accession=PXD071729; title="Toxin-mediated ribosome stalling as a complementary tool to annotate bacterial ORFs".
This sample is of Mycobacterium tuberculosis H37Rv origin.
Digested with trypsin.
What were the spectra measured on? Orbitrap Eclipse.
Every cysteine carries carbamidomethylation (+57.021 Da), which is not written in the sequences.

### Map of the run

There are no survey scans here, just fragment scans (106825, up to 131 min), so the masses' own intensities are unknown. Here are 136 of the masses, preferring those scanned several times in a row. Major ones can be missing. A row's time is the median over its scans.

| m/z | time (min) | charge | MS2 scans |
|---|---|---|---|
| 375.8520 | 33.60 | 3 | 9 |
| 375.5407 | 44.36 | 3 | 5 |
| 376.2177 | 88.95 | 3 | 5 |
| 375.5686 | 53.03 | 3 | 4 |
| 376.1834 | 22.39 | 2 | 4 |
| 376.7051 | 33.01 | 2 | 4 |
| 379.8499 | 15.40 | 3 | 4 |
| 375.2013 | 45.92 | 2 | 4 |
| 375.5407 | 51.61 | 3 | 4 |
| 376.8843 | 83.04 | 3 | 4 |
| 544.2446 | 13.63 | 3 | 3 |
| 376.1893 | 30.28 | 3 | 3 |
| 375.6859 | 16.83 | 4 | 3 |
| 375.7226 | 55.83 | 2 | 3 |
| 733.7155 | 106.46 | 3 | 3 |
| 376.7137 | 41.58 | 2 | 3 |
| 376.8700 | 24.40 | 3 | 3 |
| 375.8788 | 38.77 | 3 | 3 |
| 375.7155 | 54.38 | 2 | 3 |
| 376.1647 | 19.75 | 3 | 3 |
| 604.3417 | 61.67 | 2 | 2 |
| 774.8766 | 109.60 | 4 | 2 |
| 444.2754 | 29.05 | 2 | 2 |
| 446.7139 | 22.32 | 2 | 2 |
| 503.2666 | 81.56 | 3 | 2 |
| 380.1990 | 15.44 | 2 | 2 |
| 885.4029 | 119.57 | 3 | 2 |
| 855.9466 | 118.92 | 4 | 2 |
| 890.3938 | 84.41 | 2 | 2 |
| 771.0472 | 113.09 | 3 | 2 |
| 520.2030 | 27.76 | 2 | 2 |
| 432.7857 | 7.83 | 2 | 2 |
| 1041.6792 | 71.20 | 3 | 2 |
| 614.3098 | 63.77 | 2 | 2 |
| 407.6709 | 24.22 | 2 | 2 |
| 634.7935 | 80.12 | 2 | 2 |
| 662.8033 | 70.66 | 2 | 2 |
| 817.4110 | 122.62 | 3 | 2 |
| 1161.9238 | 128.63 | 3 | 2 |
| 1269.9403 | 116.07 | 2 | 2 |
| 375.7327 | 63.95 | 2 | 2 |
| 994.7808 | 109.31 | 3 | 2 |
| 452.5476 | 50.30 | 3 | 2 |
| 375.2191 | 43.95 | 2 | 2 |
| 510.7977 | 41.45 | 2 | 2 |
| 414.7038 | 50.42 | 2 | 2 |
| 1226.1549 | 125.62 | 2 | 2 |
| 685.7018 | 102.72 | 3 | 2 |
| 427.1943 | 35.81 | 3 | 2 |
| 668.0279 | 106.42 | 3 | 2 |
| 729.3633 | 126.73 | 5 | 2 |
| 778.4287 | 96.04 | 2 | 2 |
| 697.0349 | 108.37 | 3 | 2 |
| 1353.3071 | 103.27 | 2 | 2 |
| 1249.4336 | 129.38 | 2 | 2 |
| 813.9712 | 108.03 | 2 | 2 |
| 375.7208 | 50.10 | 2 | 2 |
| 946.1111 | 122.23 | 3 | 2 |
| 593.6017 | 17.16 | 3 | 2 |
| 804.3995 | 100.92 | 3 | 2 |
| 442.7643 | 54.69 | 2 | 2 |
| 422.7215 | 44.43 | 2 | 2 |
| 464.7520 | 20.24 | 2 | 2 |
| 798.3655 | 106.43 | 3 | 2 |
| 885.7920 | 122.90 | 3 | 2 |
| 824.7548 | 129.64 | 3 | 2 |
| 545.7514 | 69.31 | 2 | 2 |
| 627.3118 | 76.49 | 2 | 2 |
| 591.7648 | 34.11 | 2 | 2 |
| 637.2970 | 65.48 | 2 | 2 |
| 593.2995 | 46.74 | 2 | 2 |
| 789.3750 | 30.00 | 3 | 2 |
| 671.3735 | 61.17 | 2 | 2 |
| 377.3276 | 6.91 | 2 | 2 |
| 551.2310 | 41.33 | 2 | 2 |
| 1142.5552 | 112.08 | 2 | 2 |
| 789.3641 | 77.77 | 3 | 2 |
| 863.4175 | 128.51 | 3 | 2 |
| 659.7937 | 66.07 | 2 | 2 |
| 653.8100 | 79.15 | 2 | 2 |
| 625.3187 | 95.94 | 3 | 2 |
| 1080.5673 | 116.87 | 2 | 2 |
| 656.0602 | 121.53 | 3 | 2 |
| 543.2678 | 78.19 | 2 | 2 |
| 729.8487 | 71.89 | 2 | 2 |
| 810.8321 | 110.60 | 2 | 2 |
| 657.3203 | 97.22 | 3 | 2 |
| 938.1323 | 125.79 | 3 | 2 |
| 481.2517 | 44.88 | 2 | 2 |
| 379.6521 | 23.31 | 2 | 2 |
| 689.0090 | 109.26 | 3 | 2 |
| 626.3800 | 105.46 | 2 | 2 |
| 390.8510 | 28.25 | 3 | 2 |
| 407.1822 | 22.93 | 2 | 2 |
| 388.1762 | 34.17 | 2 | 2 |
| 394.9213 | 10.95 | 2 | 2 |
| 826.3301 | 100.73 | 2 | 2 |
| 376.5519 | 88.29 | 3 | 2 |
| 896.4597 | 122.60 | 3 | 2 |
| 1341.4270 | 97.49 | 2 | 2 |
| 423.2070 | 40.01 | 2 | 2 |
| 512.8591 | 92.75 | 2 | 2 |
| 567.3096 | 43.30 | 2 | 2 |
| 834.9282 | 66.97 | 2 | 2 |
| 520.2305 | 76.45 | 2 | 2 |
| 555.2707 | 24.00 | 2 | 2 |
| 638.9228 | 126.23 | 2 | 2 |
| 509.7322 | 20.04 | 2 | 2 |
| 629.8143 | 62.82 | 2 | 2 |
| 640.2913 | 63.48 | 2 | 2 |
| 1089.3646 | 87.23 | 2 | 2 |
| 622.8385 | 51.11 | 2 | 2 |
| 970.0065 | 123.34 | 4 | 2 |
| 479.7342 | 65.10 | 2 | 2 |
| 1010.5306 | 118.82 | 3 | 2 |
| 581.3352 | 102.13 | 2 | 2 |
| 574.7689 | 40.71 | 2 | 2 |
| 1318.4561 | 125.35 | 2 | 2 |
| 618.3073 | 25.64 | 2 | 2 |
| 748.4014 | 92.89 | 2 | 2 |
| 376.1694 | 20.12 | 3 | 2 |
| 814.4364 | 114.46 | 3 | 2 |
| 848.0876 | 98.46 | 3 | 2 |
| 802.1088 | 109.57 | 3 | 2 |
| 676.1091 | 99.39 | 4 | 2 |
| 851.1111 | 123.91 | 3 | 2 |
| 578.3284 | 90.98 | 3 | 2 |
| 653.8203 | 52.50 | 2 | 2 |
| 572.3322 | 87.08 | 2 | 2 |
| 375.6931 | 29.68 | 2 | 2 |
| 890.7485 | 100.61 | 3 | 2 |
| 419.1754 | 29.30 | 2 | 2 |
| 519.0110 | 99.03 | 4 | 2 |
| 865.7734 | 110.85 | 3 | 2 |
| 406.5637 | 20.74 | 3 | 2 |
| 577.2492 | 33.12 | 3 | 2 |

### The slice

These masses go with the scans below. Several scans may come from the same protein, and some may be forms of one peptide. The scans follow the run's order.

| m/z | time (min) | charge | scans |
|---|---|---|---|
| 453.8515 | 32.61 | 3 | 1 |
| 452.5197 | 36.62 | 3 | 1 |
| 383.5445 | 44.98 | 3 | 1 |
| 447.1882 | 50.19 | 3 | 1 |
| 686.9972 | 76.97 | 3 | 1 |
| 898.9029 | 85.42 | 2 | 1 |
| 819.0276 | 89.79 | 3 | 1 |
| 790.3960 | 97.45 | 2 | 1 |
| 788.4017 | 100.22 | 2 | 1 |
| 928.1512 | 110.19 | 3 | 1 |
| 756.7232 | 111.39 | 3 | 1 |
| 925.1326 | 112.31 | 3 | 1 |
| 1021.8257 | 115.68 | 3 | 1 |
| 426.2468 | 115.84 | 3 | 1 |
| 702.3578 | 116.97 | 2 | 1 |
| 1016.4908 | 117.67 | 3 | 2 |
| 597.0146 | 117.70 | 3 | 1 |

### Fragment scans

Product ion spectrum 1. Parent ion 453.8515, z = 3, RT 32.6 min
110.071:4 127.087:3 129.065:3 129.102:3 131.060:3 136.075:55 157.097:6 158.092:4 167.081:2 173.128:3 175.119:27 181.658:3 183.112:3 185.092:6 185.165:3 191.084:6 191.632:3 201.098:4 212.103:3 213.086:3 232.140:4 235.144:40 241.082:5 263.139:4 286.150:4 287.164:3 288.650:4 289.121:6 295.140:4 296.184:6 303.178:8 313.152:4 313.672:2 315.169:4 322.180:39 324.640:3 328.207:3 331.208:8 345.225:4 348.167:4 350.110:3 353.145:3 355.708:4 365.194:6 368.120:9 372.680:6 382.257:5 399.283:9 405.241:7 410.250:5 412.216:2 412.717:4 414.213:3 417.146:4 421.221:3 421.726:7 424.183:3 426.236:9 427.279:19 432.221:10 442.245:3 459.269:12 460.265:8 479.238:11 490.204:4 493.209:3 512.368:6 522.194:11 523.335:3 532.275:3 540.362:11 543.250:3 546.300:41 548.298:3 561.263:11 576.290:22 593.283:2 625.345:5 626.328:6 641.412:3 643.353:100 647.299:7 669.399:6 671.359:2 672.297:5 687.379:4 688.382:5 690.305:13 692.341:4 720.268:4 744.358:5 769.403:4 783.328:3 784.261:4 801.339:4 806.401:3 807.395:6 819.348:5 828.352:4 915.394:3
Ranking: {"DDHPGM[Oxidation]DPNW[Trp->Kynurenin]R": "about even"}
Source protein: Probable succinate dehydrogenase [iron-sulfur subunit] (Succinic dehydrogenase) (Rv0248c, O53670), if the peptide is right
Peaks accounted for:
110.071,H immonium
158.092,y1-NH3+
175.119,y1+
288.650,y4++
348.167,y2-NH3+
350.110,b3-H2O+
365.194,y2+
368.120,b3+
479.238,y3+
522.194,b5+
576.290,y4+
784.261,b7+

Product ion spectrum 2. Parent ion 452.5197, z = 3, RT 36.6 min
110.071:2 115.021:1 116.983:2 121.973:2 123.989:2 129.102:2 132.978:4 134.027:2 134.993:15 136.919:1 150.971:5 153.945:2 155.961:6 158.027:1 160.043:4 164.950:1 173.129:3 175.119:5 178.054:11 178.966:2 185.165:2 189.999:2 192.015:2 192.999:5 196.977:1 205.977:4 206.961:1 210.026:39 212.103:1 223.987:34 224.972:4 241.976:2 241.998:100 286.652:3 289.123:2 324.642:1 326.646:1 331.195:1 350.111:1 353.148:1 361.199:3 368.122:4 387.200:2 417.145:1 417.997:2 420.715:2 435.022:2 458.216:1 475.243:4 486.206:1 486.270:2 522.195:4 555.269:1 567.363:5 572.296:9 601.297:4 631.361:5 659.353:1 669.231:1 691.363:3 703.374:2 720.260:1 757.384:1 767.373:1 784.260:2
Ranking: {"DDHPGM[Oxidation]DPNWR": "highly likely"}
Source protein: Probable succinate dehydrogenase [iron-sulfur subunit] (Succinic dehydrogenase) (Rv0248c, O53670)
Peaks accounted for:
110.071,H immonium
175.119,y1+
286.652,y4++
350.111,b3-H2O+
361.199,y2+
368.122,b3+
458.216,y3-NH3+
475.243,y3+
486.206,y8-NH3++
522.195,b5+
555.269,y4-NH3+
572.296,y4+
669.231,b6+
720.260,b7-CH4SO+
784.260,b7+

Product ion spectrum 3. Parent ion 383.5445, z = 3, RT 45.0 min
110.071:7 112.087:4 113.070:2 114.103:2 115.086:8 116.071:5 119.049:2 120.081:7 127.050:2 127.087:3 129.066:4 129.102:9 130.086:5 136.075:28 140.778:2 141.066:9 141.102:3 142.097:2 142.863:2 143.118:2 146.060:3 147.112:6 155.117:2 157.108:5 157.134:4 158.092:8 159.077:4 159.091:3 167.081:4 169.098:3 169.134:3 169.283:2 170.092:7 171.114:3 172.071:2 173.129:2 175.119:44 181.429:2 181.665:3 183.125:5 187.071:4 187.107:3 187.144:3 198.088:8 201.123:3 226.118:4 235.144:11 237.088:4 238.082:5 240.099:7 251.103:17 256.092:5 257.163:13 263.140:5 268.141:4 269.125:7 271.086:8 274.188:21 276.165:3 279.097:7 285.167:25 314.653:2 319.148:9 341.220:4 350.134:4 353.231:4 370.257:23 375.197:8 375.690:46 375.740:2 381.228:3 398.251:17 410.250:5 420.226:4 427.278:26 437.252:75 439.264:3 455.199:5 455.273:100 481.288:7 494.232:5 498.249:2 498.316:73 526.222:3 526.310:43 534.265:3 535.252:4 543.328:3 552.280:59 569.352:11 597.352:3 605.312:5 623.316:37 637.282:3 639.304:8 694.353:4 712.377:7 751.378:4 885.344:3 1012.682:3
Ranking: {"RAGLGAADYVR": "almost certain"}
Source protein: Probable succinate dehydrogenase [iron-sulfur subunit] (Succinic dehydrogenase) (Rv0248c, O53670)
Peaks accounted for:
112.087,R-NH3 immonium
129.066,AG internal
136.075,Y immonium
143.118,GL-CO internal
157.108,y1-H2O+
158.092,y1-NH3+
159.077,AD-CO internal
171.114,GL internal
175.119,y1+
187.071,AD internal
235.144,YV-CO internal
251.103,DY-CO internal
257.163,y2-NH3+
263.140,YV internal
268.141,b3-NH3+
274.188,y2+
279.097,DY internal
285.167,b3+
350.134,ADY internal
370.257,a4+
381.228,b4-NH3+
398.251,b4+
420.226,y3-NH3+
427.278,a5+
437.252,y3+
455.273,b5+
498.316,a6+
526.310,b6+
534.265,y4-H2O+
535.252,y4-NH3+
552.280,y4+
569.352,a7+
597.352,b7+
623.316,y5+
694.353,y6+
712.377,b8+
751.378,y7+

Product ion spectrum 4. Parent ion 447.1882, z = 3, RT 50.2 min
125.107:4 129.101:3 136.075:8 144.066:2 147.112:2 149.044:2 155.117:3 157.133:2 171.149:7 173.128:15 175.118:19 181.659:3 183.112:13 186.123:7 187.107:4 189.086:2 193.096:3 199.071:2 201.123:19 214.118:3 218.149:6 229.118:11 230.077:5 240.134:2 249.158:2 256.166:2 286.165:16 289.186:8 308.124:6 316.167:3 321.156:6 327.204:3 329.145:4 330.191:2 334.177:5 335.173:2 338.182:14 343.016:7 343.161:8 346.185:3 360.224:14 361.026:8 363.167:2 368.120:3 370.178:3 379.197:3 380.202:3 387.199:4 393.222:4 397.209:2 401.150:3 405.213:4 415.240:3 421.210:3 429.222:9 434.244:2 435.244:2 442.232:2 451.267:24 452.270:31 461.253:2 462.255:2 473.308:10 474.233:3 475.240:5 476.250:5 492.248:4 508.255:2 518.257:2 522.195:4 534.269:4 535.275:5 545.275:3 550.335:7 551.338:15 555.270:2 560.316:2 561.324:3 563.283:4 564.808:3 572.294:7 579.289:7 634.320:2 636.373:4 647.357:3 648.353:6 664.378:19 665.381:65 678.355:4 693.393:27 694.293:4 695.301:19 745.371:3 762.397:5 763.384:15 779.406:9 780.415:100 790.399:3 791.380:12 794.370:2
Relative to scan 2, this peptide measures about 15.99 Da lighter. The peaks in common include that scan's b3+, b5+, y1+, y3+ and y4+.
Ranking: {"DDHPGMDPNWR": "highly likely"}
Source protein: Probable succinate dehydrogenase [iron-sulfur subunit] (Succinic dehydrogenase) (Rv0248c, O53670)
Peaks accounted for:
175.118,y1+
368.120,b3+
475.240,y3+
522.195,b5+
555.270,y4-NH3+
572.294,y4+
Likely co-fragmented peptide: LSGYLAAAK/2 at m/z 447.26, with y1+ 147.112, b2+ 201.123, y2+ 218.149, y3+ 289.186, y4+ 360.224, b4+ 421.210, y5+ 473.308, y6+ 636.373, y7+ 693.393

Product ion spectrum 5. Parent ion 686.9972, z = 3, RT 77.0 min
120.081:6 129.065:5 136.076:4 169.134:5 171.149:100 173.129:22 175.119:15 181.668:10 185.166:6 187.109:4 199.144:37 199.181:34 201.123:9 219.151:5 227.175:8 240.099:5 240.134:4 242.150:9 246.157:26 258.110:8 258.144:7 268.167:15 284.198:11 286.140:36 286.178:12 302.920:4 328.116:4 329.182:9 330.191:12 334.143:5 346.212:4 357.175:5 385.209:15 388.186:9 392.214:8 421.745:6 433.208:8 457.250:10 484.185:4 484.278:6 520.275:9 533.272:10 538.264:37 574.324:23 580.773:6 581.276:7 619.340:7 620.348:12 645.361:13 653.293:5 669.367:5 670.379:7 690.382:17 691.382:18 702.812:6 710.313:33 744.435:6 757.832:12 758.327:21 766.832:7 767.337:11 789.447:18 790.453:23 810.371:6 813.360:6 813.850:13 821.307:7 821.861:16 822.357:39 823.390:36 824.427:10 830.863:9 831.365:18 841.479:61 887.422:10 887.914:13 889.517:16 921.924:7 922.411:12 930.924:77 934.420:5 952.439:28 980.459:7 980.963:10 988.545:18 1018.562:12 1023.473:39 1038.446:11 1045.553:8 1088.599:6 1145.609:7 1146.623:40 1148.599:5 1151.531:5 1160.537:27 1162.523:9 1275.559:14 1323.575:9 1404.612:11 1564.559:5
Ranking: {"VVSLQQEDHAELGDYEAR": "almost certain"}
Source protein: Probable succinate dehydrogenase [iron-sulfur subunit] (Succinic dehydrogenase) (Rv0248c, O53670)
Peaks accounted for:
136.076,Y immonium
171.149,a2+
173.129,SL-CO internal
175.119,y1+
187.109,VS internal
199.144,b2+
201.123,SL internal
240.099,QE-H2O internal
242.150,LQ internal
246.157,y2+
258.110,QE internal
268.167,b3-H2O+
286.140,LGD internal
286.178,b3+
329.182,SLQ internal
538.264,y4+
580.773,y10++
581.276,y10++ M+1
653.293,y5+
702.812,y12++
710.313,y6+
757.832,y13-H2O++
758.327,y13-NH3++
766.832,y13++
767.337,y13++ M+1
821.861,y14-H2O++
822.357,y14-NH3++
823.390,y7+
830.863,y14++
831.365,y14++ M+1
921.924,y16-H2O++
922.411,y16-NH3++
930.924,y16++
934.420,y8-H2O+
952.439,y8+
980.459,y17++
980.963,y17++ M+1
1023.473,y9+
1160.537,y10+
1275.559,y11+
1404.612,y12+
Likely co-fragmented peptide: LLGAEVVAVQTGSK/2 at m/z 686.40, with b2+ 227.175, b3+ 284.198, y4+ 392.214, b5+ 484.278, y5+ 520.275, y6+ 619.340, y7+ 690.382, y8+ 789.447, y11+ 1088.599

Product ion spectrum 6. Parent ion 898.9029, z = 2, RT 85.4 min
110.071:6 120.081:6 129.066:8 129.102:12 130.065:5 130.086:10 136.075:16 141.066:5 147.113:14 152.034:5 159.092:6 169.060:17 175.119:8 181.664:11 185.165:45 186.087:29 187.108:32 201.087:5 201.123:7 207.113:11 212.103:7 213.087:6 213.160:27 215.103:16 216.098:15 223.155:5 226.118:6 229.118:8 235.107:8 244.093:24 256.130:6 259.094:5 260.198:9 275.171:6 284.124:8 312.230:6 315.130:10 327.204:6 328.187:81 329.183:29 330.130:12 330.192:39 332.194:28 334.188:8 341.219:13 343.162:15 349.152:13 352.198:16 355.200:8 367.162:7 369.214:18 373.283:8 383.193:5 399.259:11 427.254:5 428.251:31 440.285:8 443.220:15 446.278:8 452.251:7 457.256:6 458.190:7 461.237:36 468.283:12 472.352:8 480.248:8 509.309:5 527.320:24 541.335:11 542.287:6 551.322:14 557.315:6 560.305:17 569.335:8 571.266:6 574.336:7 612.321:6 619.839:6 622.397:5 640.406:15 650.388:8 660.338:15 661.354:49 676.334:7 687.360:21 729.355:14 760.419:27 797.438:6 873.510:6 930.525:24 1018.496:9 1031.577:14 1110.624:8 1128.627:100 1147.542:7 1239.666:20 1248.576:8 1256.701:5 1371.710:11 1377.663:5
Ranking: {"GQYAETEEEADQWLK": "highly likely"}
Source protein: Probable succinate dehydrogenase [iron-sulfur subunit] (Succinic dehydrogenase) (Rv0248c, O53670)
Peaks accounted for:
129.102,y1-H2O+
130.086,y1-NH3+
136.075,Y immonium
147.113,y1+
159.092,W immonium
169.060,b2-NH3+
186.087,b2+
260.198,y2+
349.152,b3+
446.278,y3+
557.315,y4-NH3+
574.336,y4+
1018.496,y8+
1248.576,y10+
Likely co-fragmented peptide: VLDVDQPTGLVTVEGGAK/2 at m/z 899.49, with b2+ 213.160, y3+ 275.171, b3+ 328.187, y4+ 332.194, b4+ 427.254, y5+ 461.237, b5+ 542.287, y6+ 560.305, y7+ 661.354, y8+ 760.419, y9+ 873.510, y10+ 930.525, y11+ 1031.577, y12+ 1128.627, y14+ 1371.710

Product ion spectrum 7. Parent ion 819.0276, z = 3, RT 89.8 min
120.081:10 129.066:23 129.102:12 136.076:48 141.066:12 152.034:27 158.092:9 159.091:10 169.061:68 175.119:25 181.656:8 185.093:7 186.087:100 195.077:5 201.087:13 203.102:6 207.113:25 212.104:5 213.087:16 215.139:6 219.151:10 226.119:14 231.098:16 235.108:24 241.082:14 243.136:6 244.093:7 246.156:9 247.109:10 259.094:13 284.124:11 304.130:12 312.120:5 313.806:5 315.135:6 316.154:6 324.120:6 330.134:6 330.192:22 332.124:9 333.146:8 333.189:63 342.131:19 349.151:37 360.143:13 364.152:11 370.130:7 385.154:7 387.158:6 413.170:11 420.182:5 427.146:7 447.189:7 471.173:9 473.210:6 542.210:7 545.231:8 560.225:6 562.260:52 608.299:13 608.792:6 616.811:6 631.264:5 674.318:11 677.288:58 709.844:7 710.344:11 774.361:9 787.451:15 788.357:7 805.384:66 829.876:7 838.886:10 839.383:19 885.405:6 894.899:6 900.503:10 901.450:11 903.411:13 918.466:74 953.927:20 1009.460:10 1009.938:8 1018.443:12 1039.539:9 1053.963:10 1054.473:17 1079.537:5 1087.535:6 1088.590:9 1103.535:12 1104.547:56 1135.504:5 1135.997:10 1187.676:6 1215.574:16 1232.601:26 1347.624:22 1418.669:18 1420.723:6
Compared with scan 6, the neutral mass is about 658.27 Da heavier. The peaks in common include that scan's b2+ and b3+. Shifted by that mass: scan 6's y1+ to 805.384 (y7+ here), y2+ to 918.466 (y8+ here), y3+ to 1104.547 (y9+ here), y4+ to 1232.601 (y10+ here).
Ranking: {"GQYAETEEEADQWLKDNDSAR": "almost certain"}
Source protein: Probable succinate dehydrogenase [iron-sulfur subunit] (Succinic dehydrogenase) (Rv0248c, O53670)
Peaks accounted for:
136.076,Y immonium
158.092,a2+
159.091,W immonium
169.061,b2-NH3+
175.119,y1+
186.087,b2+
201.087,AE internal
203.102,ET-CO internal
207.113,YA-CO internal
213.087,ET-H2O internal
231.098,ET internal
235.108,YA internal
241.082,EE-H2O internal
244.093,DQ internal
246.156,y2+
259.094,EE internal
332.124,b3-NH3+
333.189,y3+
342.131,ETE-H2O internal
349.151,b3+
360.143,ETE internal
364.152,YAE internal
420.182,b4+
545.231,y5-NH3+
562.260,y5+
608.299,y10-NH3++
616.811,y10++
674.318,y11++
677.288,y6+
709.844,y12++
710.344,y12++ M+1
774.361,y13++
788.357,y7-NH3+
805.384,y7+
829.876,y14-H2O++
838.886,y14++
839.383,y14++ M+1
894.899,y15-NH3++
901.450,y8-NH3+
903.411,y15++
918.466,y8+
953.927,y16++
1009.938,y17-NH3++
1018.443,y17++
1053.963,y18++
1054.473,y18++ M+1
1104.547,y9+
1135.504,y19++
1135.997,y19++ M+1
1215.574,y10-NH3+
1232.601,y10+
1347.624,y11+
1418.669,y12+

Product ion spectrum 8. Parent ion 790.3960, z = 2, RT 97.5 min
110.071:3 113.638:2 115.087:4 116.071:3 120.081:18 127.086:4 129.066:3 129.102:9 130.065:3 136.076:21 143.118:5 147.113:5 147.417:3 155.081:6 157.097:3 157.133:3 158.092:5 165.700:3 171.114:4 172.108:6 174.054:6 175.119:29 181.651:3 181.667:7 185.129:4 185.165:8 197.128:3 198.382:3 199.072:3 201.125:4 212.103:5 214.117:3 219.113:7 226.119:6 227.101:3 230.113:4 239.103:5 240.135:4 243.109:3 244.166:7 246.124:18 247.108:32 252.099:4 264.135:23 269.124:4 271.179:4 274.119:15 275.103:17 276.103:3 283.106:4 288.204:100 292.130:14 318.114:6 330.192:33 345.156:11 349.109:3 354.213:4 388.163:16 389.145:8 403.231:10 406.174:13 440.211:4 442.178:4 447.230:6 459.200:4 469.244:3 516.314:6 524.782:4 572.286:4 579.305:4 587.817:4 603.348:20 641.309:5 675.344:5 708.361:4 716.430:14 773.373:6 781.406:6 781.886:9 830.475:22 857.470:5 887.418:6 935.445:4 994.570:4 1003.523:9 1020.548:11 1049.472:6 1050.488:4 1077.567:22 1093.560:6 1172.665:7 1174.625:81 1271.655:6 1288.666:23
Ranking: {"QYNPGW[Trp->Kynurenin]NLSIDLR": "highly likely"}
Source protein: Probable succinate dehydrogenase [iron-sulfur subunit] (Succinic dehydrogenase) (Rv0248c, O53670)
Peaks accounted for:
127.086,PG-CO internal
136.076,Y immonium
155.081,PG internal
158.092,y1-NH3+
175.119,y1+
201.125,LS internal
212.103,NP internal
264.135,a2+
269.124,NPG internal
271.179,y2-NH3+
274.119,b2-H2O+
275.103,b2-NH3+
288.204,y2+
292.130,b2+
345.156,PGW[Trp->Kynurenin] internal
388.163,b3-H2O+
389.145,b3-NH3+
403.231,y3+
406.174,b3+
459.200,NPGW[Trp->Kynurenin] internal
516.314,y4+
572.286,PGW[Trp->Kynurenin]NL internal
579.305,y10-NH3++
587.817,y10++
603.348,y5+
716.430,y6+
781.886,p-NH3++
830.475,y7+
1003.523,y8-NH3+
1020.548,y8+
1077.567,y9+
1174.625,y10+
1288.666,y11+

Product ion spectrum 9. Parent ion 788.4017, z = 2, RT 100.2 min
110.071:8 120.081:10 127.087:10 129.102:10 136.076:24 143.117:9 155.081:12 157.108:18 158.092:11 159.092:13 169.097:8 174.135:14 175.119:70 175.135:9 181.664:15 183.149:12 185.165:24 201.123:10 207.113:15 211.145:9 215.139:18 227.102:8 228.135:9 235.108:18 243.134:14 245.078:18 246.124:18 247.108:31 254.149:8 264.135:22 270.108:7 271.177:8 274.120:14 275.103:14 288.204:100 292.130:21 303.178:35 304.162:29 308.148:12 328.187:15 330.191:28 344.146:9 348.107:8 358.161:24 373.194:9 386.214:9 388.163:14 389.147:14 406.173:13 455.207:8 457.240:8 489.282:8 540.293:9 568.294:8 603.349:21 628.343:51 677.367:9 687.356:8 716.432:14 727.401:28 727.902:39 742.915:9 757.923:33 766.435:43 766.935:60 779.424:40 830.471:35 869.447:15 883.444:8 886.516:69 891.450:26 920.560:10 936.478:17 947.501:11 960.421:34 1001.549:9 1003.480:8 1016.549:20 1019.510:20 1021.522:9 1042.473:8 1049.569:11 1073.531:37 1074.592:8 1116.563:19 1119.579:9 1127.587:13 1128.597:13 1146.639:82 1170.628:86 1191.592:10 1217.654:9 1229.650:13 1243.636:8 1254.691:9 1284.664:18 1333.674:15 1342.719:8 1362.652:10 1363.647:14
Against scan 8, the neutral mass is about 3.99 Da lighter. Recurring here: scan 8's b2+, b3+, y1+, y2+, y5+, y6+ and y7+. Moved by the same mass: scan 8's y8+ to 1016.549, y10+ to 1170.628, y11+ to 1284.664.
Ranking: {"QYNPGWNLSIDLR": "almost certain"}
Source protein: Probable succinate dehydrogenase [iron-sulfur subunit] (Succinic dehydrogenase) (Rv0248c, O53670)
Peaks accounted for:
136.076,Y immonium
157.108,y1-H2O+
158.092,y1-NH3+
159.092,W immonium
175.119,y1+
264.135,a2+
271.177,y2-NH3+
274.120,b2-H2O+
275.103,b2-NH3+
288.204,y2+
292.130,b2+
388.163,b3-H2O+
389.147,b3-NH3+
406.173,b3+
455.207,NPGW internal
603.349,y5+
716.432,y6+
830.471,y7+
1016.549,y8+
1042.473,b9-H2O+
1170.628,y10+
1284.664,y11+

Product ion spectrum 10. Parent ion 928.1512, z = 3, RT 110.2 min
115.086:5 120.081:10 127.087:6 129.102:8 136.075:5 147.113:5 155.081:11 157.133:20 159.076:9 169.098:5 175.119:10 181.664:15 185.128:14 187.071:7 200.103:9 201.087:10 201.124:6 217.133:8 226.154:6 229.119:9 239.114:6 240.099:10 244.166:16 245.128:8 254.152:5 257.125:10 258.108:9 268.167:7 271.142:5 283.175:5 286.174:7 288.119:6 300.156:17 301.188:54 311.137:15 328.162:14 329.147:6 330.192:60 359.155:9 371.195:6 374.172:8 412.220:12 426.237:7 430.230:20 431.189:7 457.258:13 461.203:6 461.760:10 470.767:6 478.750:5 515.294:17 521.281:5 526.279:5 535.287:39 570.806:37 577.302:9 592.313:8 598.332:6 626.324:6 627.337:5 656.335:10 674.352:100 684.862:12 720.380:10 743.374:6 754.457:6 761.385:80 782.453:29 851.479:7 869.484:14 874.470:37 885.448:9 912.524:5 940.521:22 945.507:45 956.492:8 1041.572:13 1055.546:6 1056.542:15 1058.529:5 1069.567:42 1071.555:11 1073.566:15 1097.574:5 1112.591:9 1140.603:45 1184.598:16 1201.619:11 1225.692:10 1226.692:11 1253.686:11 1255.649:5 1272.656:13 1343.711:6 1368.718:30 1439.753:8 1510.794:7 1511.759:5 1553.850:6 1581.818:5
Ranking: {"ALSSRPAVSAEAIDAAAQQALSPFEGPK": "almost certain"}
Source protein: Probable succinate dehydrogenase [iron-sulfur subunit] (Succinic dehydrogenase) (Rv0248c, O53670)
Peaks accounted for:
120.081,F immonium
127.087,GP-CO internal
129.102,y1-H2O+
147.113,y1+
155.081,GP internal
157.133,a2+
159.076,SA internal
169.098,PA internal
185.128,b2+
187.071,DA internal
200.103,AQ internal
201.087,AE internal
201.124,LS internal
217.133,PF-CO internal
226.154,y2-H2O+
229.119,ID internal
244.166,y2+
245.128,PF internal
254.152,b3-H2O+
257.125,QQ internal
258.108,DAA internal
268.167,PAV internal
271.142,AAQ internal
283.175,y3-H2O+
288.119,SAE internal
300.156,AID internal
301.188,y3+
328.162,AQQ internal
329.147,DAAA internal
359.155,SAEA internal
371.195,AIDA internal
374.172,PFE internal
412.220,y4-H2O+
426.237,b9-H2O++
430.230,y4+
461.203,SPFE internal
461.760,b10-H2O++
470.767,b10++
515.294,b5+
526.279,b11-H2O++
535.287,b11++
570.806,b12++
577.302,y5+
592.313,y11-H2O++
656.335,y6-H2O+
674.352,y6+
684.862,b14++
720.380,b15++
743.374,y7-H2O+
754.457,a8+
761.385,y7+
782.453,b8+
851.479,b9-H2O+
869.484,b9+
874.470,y8+
912.524,a10+
940.521,b10+
945.507,y9+
1041.572,a11+
1055.546,y10-H2O+
1056.542,y10-NH3+
1069.567,b11+
1073.566,y10+
1140.603,b12+
1184.598,y11-NH3+
1201.619,y11+
1225.692,a13+
1226.692,a13+ M+1
1253.686,b13+
1272.656,y12+
1343.711,y13+
1368.718,b14+
1439.753,b15+
1510.794,b16+
1511.759,y15-H2O+
1581.818,b17+

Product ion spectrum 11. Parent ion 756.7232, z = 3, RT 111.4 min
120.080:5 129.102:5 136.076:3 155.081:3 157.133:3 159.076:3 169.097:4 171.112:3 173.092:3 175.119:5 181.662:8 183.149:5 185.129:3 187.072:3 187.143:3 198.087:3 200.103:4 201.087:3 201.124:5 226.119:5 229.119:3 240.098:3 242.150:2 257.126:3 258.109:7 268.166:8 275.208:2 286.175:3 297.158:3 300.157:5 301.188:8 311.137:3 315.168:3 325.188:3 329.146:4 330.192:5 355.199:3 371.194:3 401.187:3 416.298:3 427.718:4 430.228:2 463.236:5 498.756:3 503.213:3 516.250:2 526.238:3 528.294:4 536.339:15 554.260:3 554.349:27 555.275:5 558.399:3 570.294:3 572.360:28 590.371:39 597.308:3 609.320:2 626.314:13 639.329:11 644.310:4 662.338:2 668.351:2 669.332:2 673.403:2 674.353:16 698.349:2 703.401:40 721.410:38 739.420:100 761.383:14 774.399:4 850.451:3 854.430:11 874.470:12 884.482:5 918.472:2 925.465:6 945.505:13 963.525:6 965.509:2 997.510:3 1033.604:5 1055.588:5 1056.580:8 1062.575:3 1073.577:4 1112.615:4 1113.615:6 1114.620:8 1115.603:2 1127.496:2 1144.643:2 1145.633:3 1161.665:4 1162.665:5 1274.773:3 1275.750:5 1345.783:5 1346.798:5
Relative to scan 10, the neutral mass is about 514.28 Da lighter. Shared peaks include that scan's y3+, y4+, y6+, y7+, y8+, y9+ and y10+. Shifted by that mass: scan 10's b8+ to 268.166 (b3+ here), b9+ to 355.199 (b4+ here), b11+ to 555.275 (b6+ here), b12+ to 626.314 (b7+ here), b14+ to 854.430 (b9+ here).
Ranking: {"PAVSAEAIDAAAQQALSPFEGPK": "almost certain"}
Source protein: Probable succinate dehydrogenase [iron-sulfur subunit] (Succinic dehydrogenase) (Rv0248c, O53670)
Peaks accounted for:
120.080,F immonium
129.102,y1-H2O+
169.097,b2+
268.166,b3+
301.188,y3+
355.199,b4+
430.228,y4+
555.275,b6+
626.314,b7+
674.353,y6+
761.383,y7+
854.430,b9+
874.470,y8+
925.465,b10+
945.505,y9+
1073.577,y10+

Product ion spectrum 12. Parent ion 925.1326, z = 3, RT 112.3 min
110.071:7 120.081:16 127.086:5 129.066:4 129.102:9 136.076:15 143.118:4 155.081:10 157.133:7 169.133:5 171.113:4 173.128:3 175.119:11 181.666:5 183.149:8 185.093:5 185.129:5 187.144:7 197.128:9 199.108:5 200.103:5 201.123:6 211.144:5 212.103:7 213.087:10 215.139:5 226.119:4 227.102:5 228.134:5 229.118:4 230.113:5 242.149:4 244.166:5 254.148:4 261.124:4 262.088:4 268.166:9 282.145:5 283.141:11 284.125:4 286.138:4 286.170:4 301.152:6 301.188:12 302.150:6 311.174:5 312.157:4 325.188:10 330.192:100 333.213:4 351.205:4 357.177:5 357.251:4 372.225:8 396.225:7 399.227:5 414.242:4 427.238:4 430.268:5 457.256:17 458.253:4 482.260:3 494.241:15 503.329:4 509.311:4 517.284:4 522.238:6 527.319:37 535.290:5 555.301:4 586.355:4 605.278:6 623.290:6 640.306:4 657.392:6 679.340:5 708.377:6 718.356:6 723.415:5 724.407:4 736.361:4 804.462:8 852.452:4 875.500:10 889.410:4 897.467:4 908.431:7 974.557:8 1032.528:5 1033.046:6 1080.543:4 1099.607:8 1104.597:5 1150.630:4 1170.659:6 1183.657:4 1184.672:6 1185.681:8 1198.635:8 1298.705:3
Ranking: {"AGATLINM[Oxidation]EFVQFHPTGMVWPPSVK": "highly likely", "AGATLINMEFVQFHPTGM[Oxidation]VWPPSVK": "less likely"}
The fragments leave the site open.
Source protein: Probable succinate dehydrogenase [iron-sulfur subunit] (Succinic dehydrogenase) (Rv0248c, O53670)
Peaks accounted for under the best match:
110.071,H immonium
120.081,F immonium
129.066,b2+
129.102,y1-H2O+
200.103,b3+
283.141,b4-H2O+
301.152,b4+
333.213,y3+
396.225,b5-H2O+
414.242,b5+
430.268,y4+
509.311,b6-H2O+
527.319,b6+
1198.635,y11+

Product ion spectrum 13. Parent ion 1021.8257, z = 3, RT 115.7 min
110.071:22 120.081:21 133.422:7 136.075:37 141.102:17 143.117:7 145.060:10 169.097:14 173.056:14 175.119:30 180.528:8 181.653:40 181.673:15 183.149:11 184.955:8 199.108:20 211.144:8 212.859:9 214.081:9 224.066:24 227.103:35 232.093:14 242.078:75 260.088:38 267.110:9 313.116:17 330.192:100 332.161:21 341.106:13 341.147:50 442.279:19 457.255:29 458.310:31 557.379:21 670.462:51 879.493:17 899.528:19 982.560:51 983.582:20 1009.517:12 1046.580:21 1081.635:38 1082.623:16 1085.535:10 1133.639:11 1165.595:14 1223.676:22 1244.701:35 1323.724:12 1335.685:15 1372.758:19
Ranking: {"DGSAPENPYALHM[Oxidation]DLQYVM[Oxidation]NDLVGIIR": "highly likely"}
Source protein: Probable succinate dehydrogenase [iron-sulfur subunit] (Succinic dehydrogenase) (Rv0248c, O53670)
Peaks accounted for:
110.071,H immonium
136.075,Y immonium
145.060,a2+
173.056,b2+
175.119,y1+
232.093,a3+
242.078,b3-H2O+
260.088,b3+
313.116,b4-H2O+
332.161,PYA internal
341.147,PEN internal
458.310,y4+
557.379,y5+
670.462,y6+
899.528,y8+
1046.580,y9+
1081.635,y10-CH4SO+
1244.701,y11-CH4SO+
1372.758,y12-CH4SO+

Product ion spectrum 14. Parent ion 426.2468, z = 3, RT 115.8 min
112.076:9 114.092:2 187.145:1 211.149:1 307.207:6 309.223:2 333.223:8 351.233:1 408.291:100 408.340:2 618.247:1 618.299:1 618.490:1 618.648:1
Ranking: unidentified

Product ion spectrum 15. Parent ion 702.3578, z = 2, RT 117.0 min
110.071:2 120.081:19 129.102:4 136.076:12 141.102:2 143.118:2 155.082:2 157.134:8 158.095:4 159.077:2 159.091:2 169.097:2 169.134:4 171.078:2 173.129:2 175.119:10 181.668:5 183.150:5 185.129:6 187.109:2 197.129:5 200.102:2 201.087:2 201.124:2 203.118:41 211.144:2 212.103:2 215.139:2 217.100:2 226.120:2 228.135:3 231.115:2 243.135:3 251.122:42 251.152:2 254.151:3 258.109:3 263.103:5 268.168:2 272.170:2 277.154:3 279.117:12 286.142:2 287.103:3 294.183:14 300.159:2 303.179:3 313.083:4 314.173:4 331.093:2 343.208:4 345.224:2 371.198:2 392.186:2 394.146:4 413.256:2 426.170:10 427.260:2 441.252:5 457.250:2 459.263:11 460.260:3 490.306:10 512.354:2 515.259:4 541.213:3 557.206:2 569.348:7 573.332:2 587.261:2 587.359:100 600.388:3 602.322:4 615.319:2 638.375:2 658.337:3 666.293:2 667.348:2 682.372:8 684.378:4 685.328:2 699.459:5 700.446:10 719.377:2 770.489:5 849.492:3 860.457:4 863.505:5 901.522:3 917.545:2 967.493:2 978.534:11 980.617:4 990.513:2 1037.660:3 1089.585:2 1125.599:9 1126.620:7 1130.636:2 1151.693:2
Ranking: {"FMFDYIPPVFK": "almost certain"}
Source protein: Probable succinate dehydrogenase [iron-sulfur subunit] (Succinic dehydrogenase) (Rv0248c, O53670)
Peaks accounted for:
120.081,F immonium
129.102,y1-H2O+
136.076,Y immonium
169.134,PV-CO internal
183.150,IP-CO internal
197.129,PV internal
211.144,IP internal
251.122,a2+
263.103,FD internal
277.154,y2-NH3+
279.117,b2+
294.183,y2+
392.186,DYI internal
394.146,MFD internal
426.170,FDY internal
441.252,PPVF internal
490.306,y4+
541.213,b4+
557.206,MFDY internal
587.359,y5+
700.446,y6+
863.505,y7+
978.534,y8+
1125.599,y9+
Likely co-fragmented peptide: ALELADAISANGPLAVQAILR/3 at m/z 702.74, with y1+ 175.119, b2+ 185.129, b3+ 314.173, b4+ 427.260, y5+ 600.388, y6+ 699.459, y7+ 770.489, y11+ 1151.693

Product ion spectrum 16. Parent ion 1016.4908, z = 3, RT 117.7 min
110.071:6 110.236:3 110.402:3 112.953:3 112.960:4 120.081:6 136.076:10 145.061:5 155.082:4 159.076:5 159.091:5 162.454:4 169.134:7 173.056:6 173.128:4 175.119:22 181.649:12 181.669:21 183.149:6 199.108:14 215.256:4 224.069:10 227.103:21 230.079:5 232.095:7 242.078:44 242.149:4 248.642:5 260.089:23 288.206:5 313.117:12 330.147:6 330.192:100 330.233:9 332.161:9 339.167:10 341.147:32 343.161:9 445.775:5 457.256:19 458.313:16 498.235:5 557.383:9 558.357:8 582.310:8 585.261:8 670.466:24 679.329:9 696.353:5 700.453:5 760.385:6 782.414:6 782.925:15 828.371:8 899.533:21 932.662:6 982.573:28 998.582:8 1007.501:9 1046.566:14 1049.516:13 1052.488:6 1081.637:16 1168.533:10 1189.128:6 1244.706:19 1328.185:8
Compared with scan 13, the neutral mass is about 16.00 Da lighter. Shared peaks include scan 13's b2+, b3+, y1+, y4+, y5+, y6+, y8+ and y9+.
Ranking: {"DGSAPENPYALHMDLQYVM[Oxidation]NDLVGIIR": "highly likely"}
Source protein: Probable succinate dehydrogenase [iron-sulfur subunit] (Succinic dehydrogenase) (Rv0248c, O53670)
Peaks accounted for:
110.071,H immonium
136.076,Y immonium
145.061,a2+
173.056,b2+
175.119,y1+
232.095,a3+
242.078,b3-H2O+
260.089,b3+
288.206,y2+
313.117,b4-H2O+
332.161,PYA internal
341.147,PEN internal
343.161,NDL internal
458.313,y4+
557.383,y5+
582.310,PYALH internal
670.466,y6+
899.533,y8+
982.573,y9-CH4SO+
1046.566,y9+
1081.637,y10-CH4SO+
1189.128,y20++
1244.706,y11-CH4SO+

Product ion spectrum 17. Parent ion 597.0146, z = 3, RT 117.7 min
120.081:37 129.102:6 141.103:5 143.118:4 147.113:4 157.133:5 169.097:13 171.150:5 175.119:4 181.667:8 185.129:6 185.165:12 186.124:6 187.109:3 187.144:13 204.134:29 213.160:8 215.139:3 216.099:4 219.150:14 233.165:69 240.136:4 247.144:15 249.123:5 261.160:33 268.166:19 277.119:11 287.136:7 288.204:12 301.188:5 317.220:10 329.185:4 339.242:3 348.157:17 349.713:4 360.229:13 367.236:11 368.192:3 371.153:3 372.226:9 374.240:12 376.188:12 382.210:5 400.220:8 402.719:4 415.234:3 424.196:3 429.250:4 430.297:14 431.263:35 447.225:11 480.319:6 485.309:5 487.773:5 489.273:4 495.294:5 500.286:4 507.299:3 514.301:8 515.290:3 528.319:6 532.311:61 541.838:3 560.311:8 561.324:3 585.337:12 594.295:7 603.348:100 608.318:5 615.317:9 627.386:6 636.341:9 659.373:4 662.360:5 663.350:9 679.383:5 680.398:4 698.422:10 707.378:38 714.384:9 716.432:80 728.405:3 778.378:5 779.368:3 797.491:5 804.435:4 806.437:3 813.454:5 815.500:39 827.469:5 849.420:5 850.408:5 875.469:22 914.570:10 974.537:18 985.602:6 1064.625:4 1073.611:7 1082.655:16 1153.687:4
Ranking: {"FIVFEAPAVVLATGGIGK": "almost certain"}
Source protein: Probable succinate dehydrogenase [iron-sulfur subunit] (Succinic dehydrogenase) (Rv0248c, O53670)
Peaks accounted for:
120.081,F immonium
129.102,y1-H2O+
141.103,AP-CO internal
147.113,y1+
157.133,LA-CO internal
169.097,AP internal
185.129,LA internal
185.165,IV-CO internal
186.124,y2-H2O+
187.109,y2-NH3+
204.134,y2+
213.160,IV internal
216.099,TGG internal
219.150,VF-CO internal
233.165,a2+
240.136,APA internal
247.144,VF internal
249.123,FE-CO internal
261.160,b2+
268.166,PAV internal
277.119,FE internal
287.136,ATGG internal
317.220,y3+
329.185,TGGI internal
348.157,FEA internal
349.713,y8-H2O++
360.229,b3+
367.236,PAVV internal
374.240,y4+
376.188,VFE internal
431.263,y5+
447.225,VFEA internal
480.319,PAVVL internal
489.273,IVFE internal
507.299,b4+
514.301,y6-H2O+
532.311,y6+
541.838,y12++
585.337,y7-H2O+
603.348,y7+
636.341,b5+
679.383,a6+
698.422,y8-H2O+
707.378,b6+
716.432,y8+
797.491,y9-H2O+
804.435,b7+
815.500,y9+
875.469,b8+
914.570,y10+
974.537,b9+
985.602,y11+
1073.611,b10+
1082.655,y12+
1153.687,y13+

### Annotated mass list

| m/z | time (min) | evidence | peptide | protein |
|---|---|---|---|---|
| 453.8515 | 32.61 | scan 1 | DDHPGM[Oxidation]DPNW[Trp->Kynurenin]R (only a guess) | Probable succinate dehydrogenase [iron-sulfur subunit] (Succinic dehydrogenase) (O53670), if the peptide is right |
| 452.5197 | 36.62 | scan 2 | DDHPGM[Oxidation]DPNWR | Probable succinate dehydrogenase [iron-sulfur subunit] (Succinic dehydrogenase) (O53670) |
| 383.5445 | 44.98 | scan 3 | RAGLGAADYVR | Probable succinate dehydrogenase [iron-sulfur subunit] (Succinic dehydrogenase) (O53670) |
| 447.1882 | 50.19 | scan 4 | DDHPGMDPNWR | Probable succinate dehydrogenase [iron-sulfur subunit] (Succinic dehydrogenase) (O53670) |
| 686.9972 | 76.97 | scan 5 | VVSLQQEDHAELGDYEAR | Probable succinate dehydrogenase [iron-sulfur subunit] (Succinic dehydrogenase) (O53670) |
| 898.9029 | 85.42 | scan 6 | GQYAETEEEADQWLK | Probable succinate dehydrogenase [iron-sulfur subunit] (Succinic dehydrogenase) (O53670) |
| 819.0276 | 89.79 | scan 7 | GQYAETEEEADQWLKDNDSAR | Probable succinate dehydrogenase [iron-sulfur subunit] (Succinic dehydrogenase) (O53670) |
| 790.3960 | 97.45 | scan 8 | QYNPGW[Trp->Kynurenin]NLSIDLR | Probable succinate dehydrogenase [iron-sulfur subunit] (Succinic dehydrogenase) (O53670) |
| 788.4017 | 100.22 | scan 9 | QYNPGWNLSIDLR | Probable succinate dehydrogenase [iron-sulfur subunit] (Succinic dehydrogenase) (O53670) |
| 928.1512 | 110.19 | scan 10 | ALSSRPAVSAEAIDAAAQQALSPFEGPK | Probable succinate dehydrogenase [iron-sulfur subunit] (Succinic dehydrogenase) (O53670) |
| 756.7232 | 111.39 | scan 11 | PAVSAEAIDAAAQQALSPFEGPK | Probable succinate dehydrogenase [iron-sulfur subunit] (Succinic dehydrogenase) (O53670) |
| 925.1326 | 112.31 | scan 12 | AGATLINM[Oxidation]EFVQFHPTGMVWPPSVK (site uncertain) | Probable succinate dehydrogenase [iron-sulfur subunit] (Succinic dehydrogenase) (O53670) |
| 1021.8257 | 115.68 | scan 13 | DGSAPENPYALHM[Oxidation]DLQYVM[Oxidation]NDLVGIIR | Probable succinate dehydrogenase [iron-sulfur subunit] (Succinic dehydrogenase) (O53670) |
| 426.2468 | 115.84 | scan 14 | unknown | - |
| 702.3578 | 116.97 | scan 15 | FMFDYIPPVFK | Probable succinate dehydrogenase [iron-sulfur subunit] (Succinic dehydrogenase) (O53670) |
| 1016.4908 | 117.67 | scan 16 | DGSAPENPYALHMDLQYVM[Oxidation]NDLVGIIR | Probable succinate dehydrogenase [iron-sulfur subunit] (Succinic dehydrogenase) (O53670) |
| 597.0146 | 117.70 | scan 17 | FIVFEAPAVVLATGGIGK | Probable succinate dehydrogenase [iron-sulfur subunit] (Succinic dehydrogenase) (O53670) |

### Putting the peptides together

- Scans 2, 3, 4, 5, 6, 7, 8, 9, 10, 11, 12, 13, 15, 16 and 17: 12 peptides of Probable succinate dehydrogenase [iron-sulfur subunit] (Succinic dehydrogenase) (Rv0248c, O53670). These scans cover residues 148-165, 197-214, 236-260, 283-314, 438-503, 532-544 and 570-580 of its 646 residues. Scan 1 may belong here too.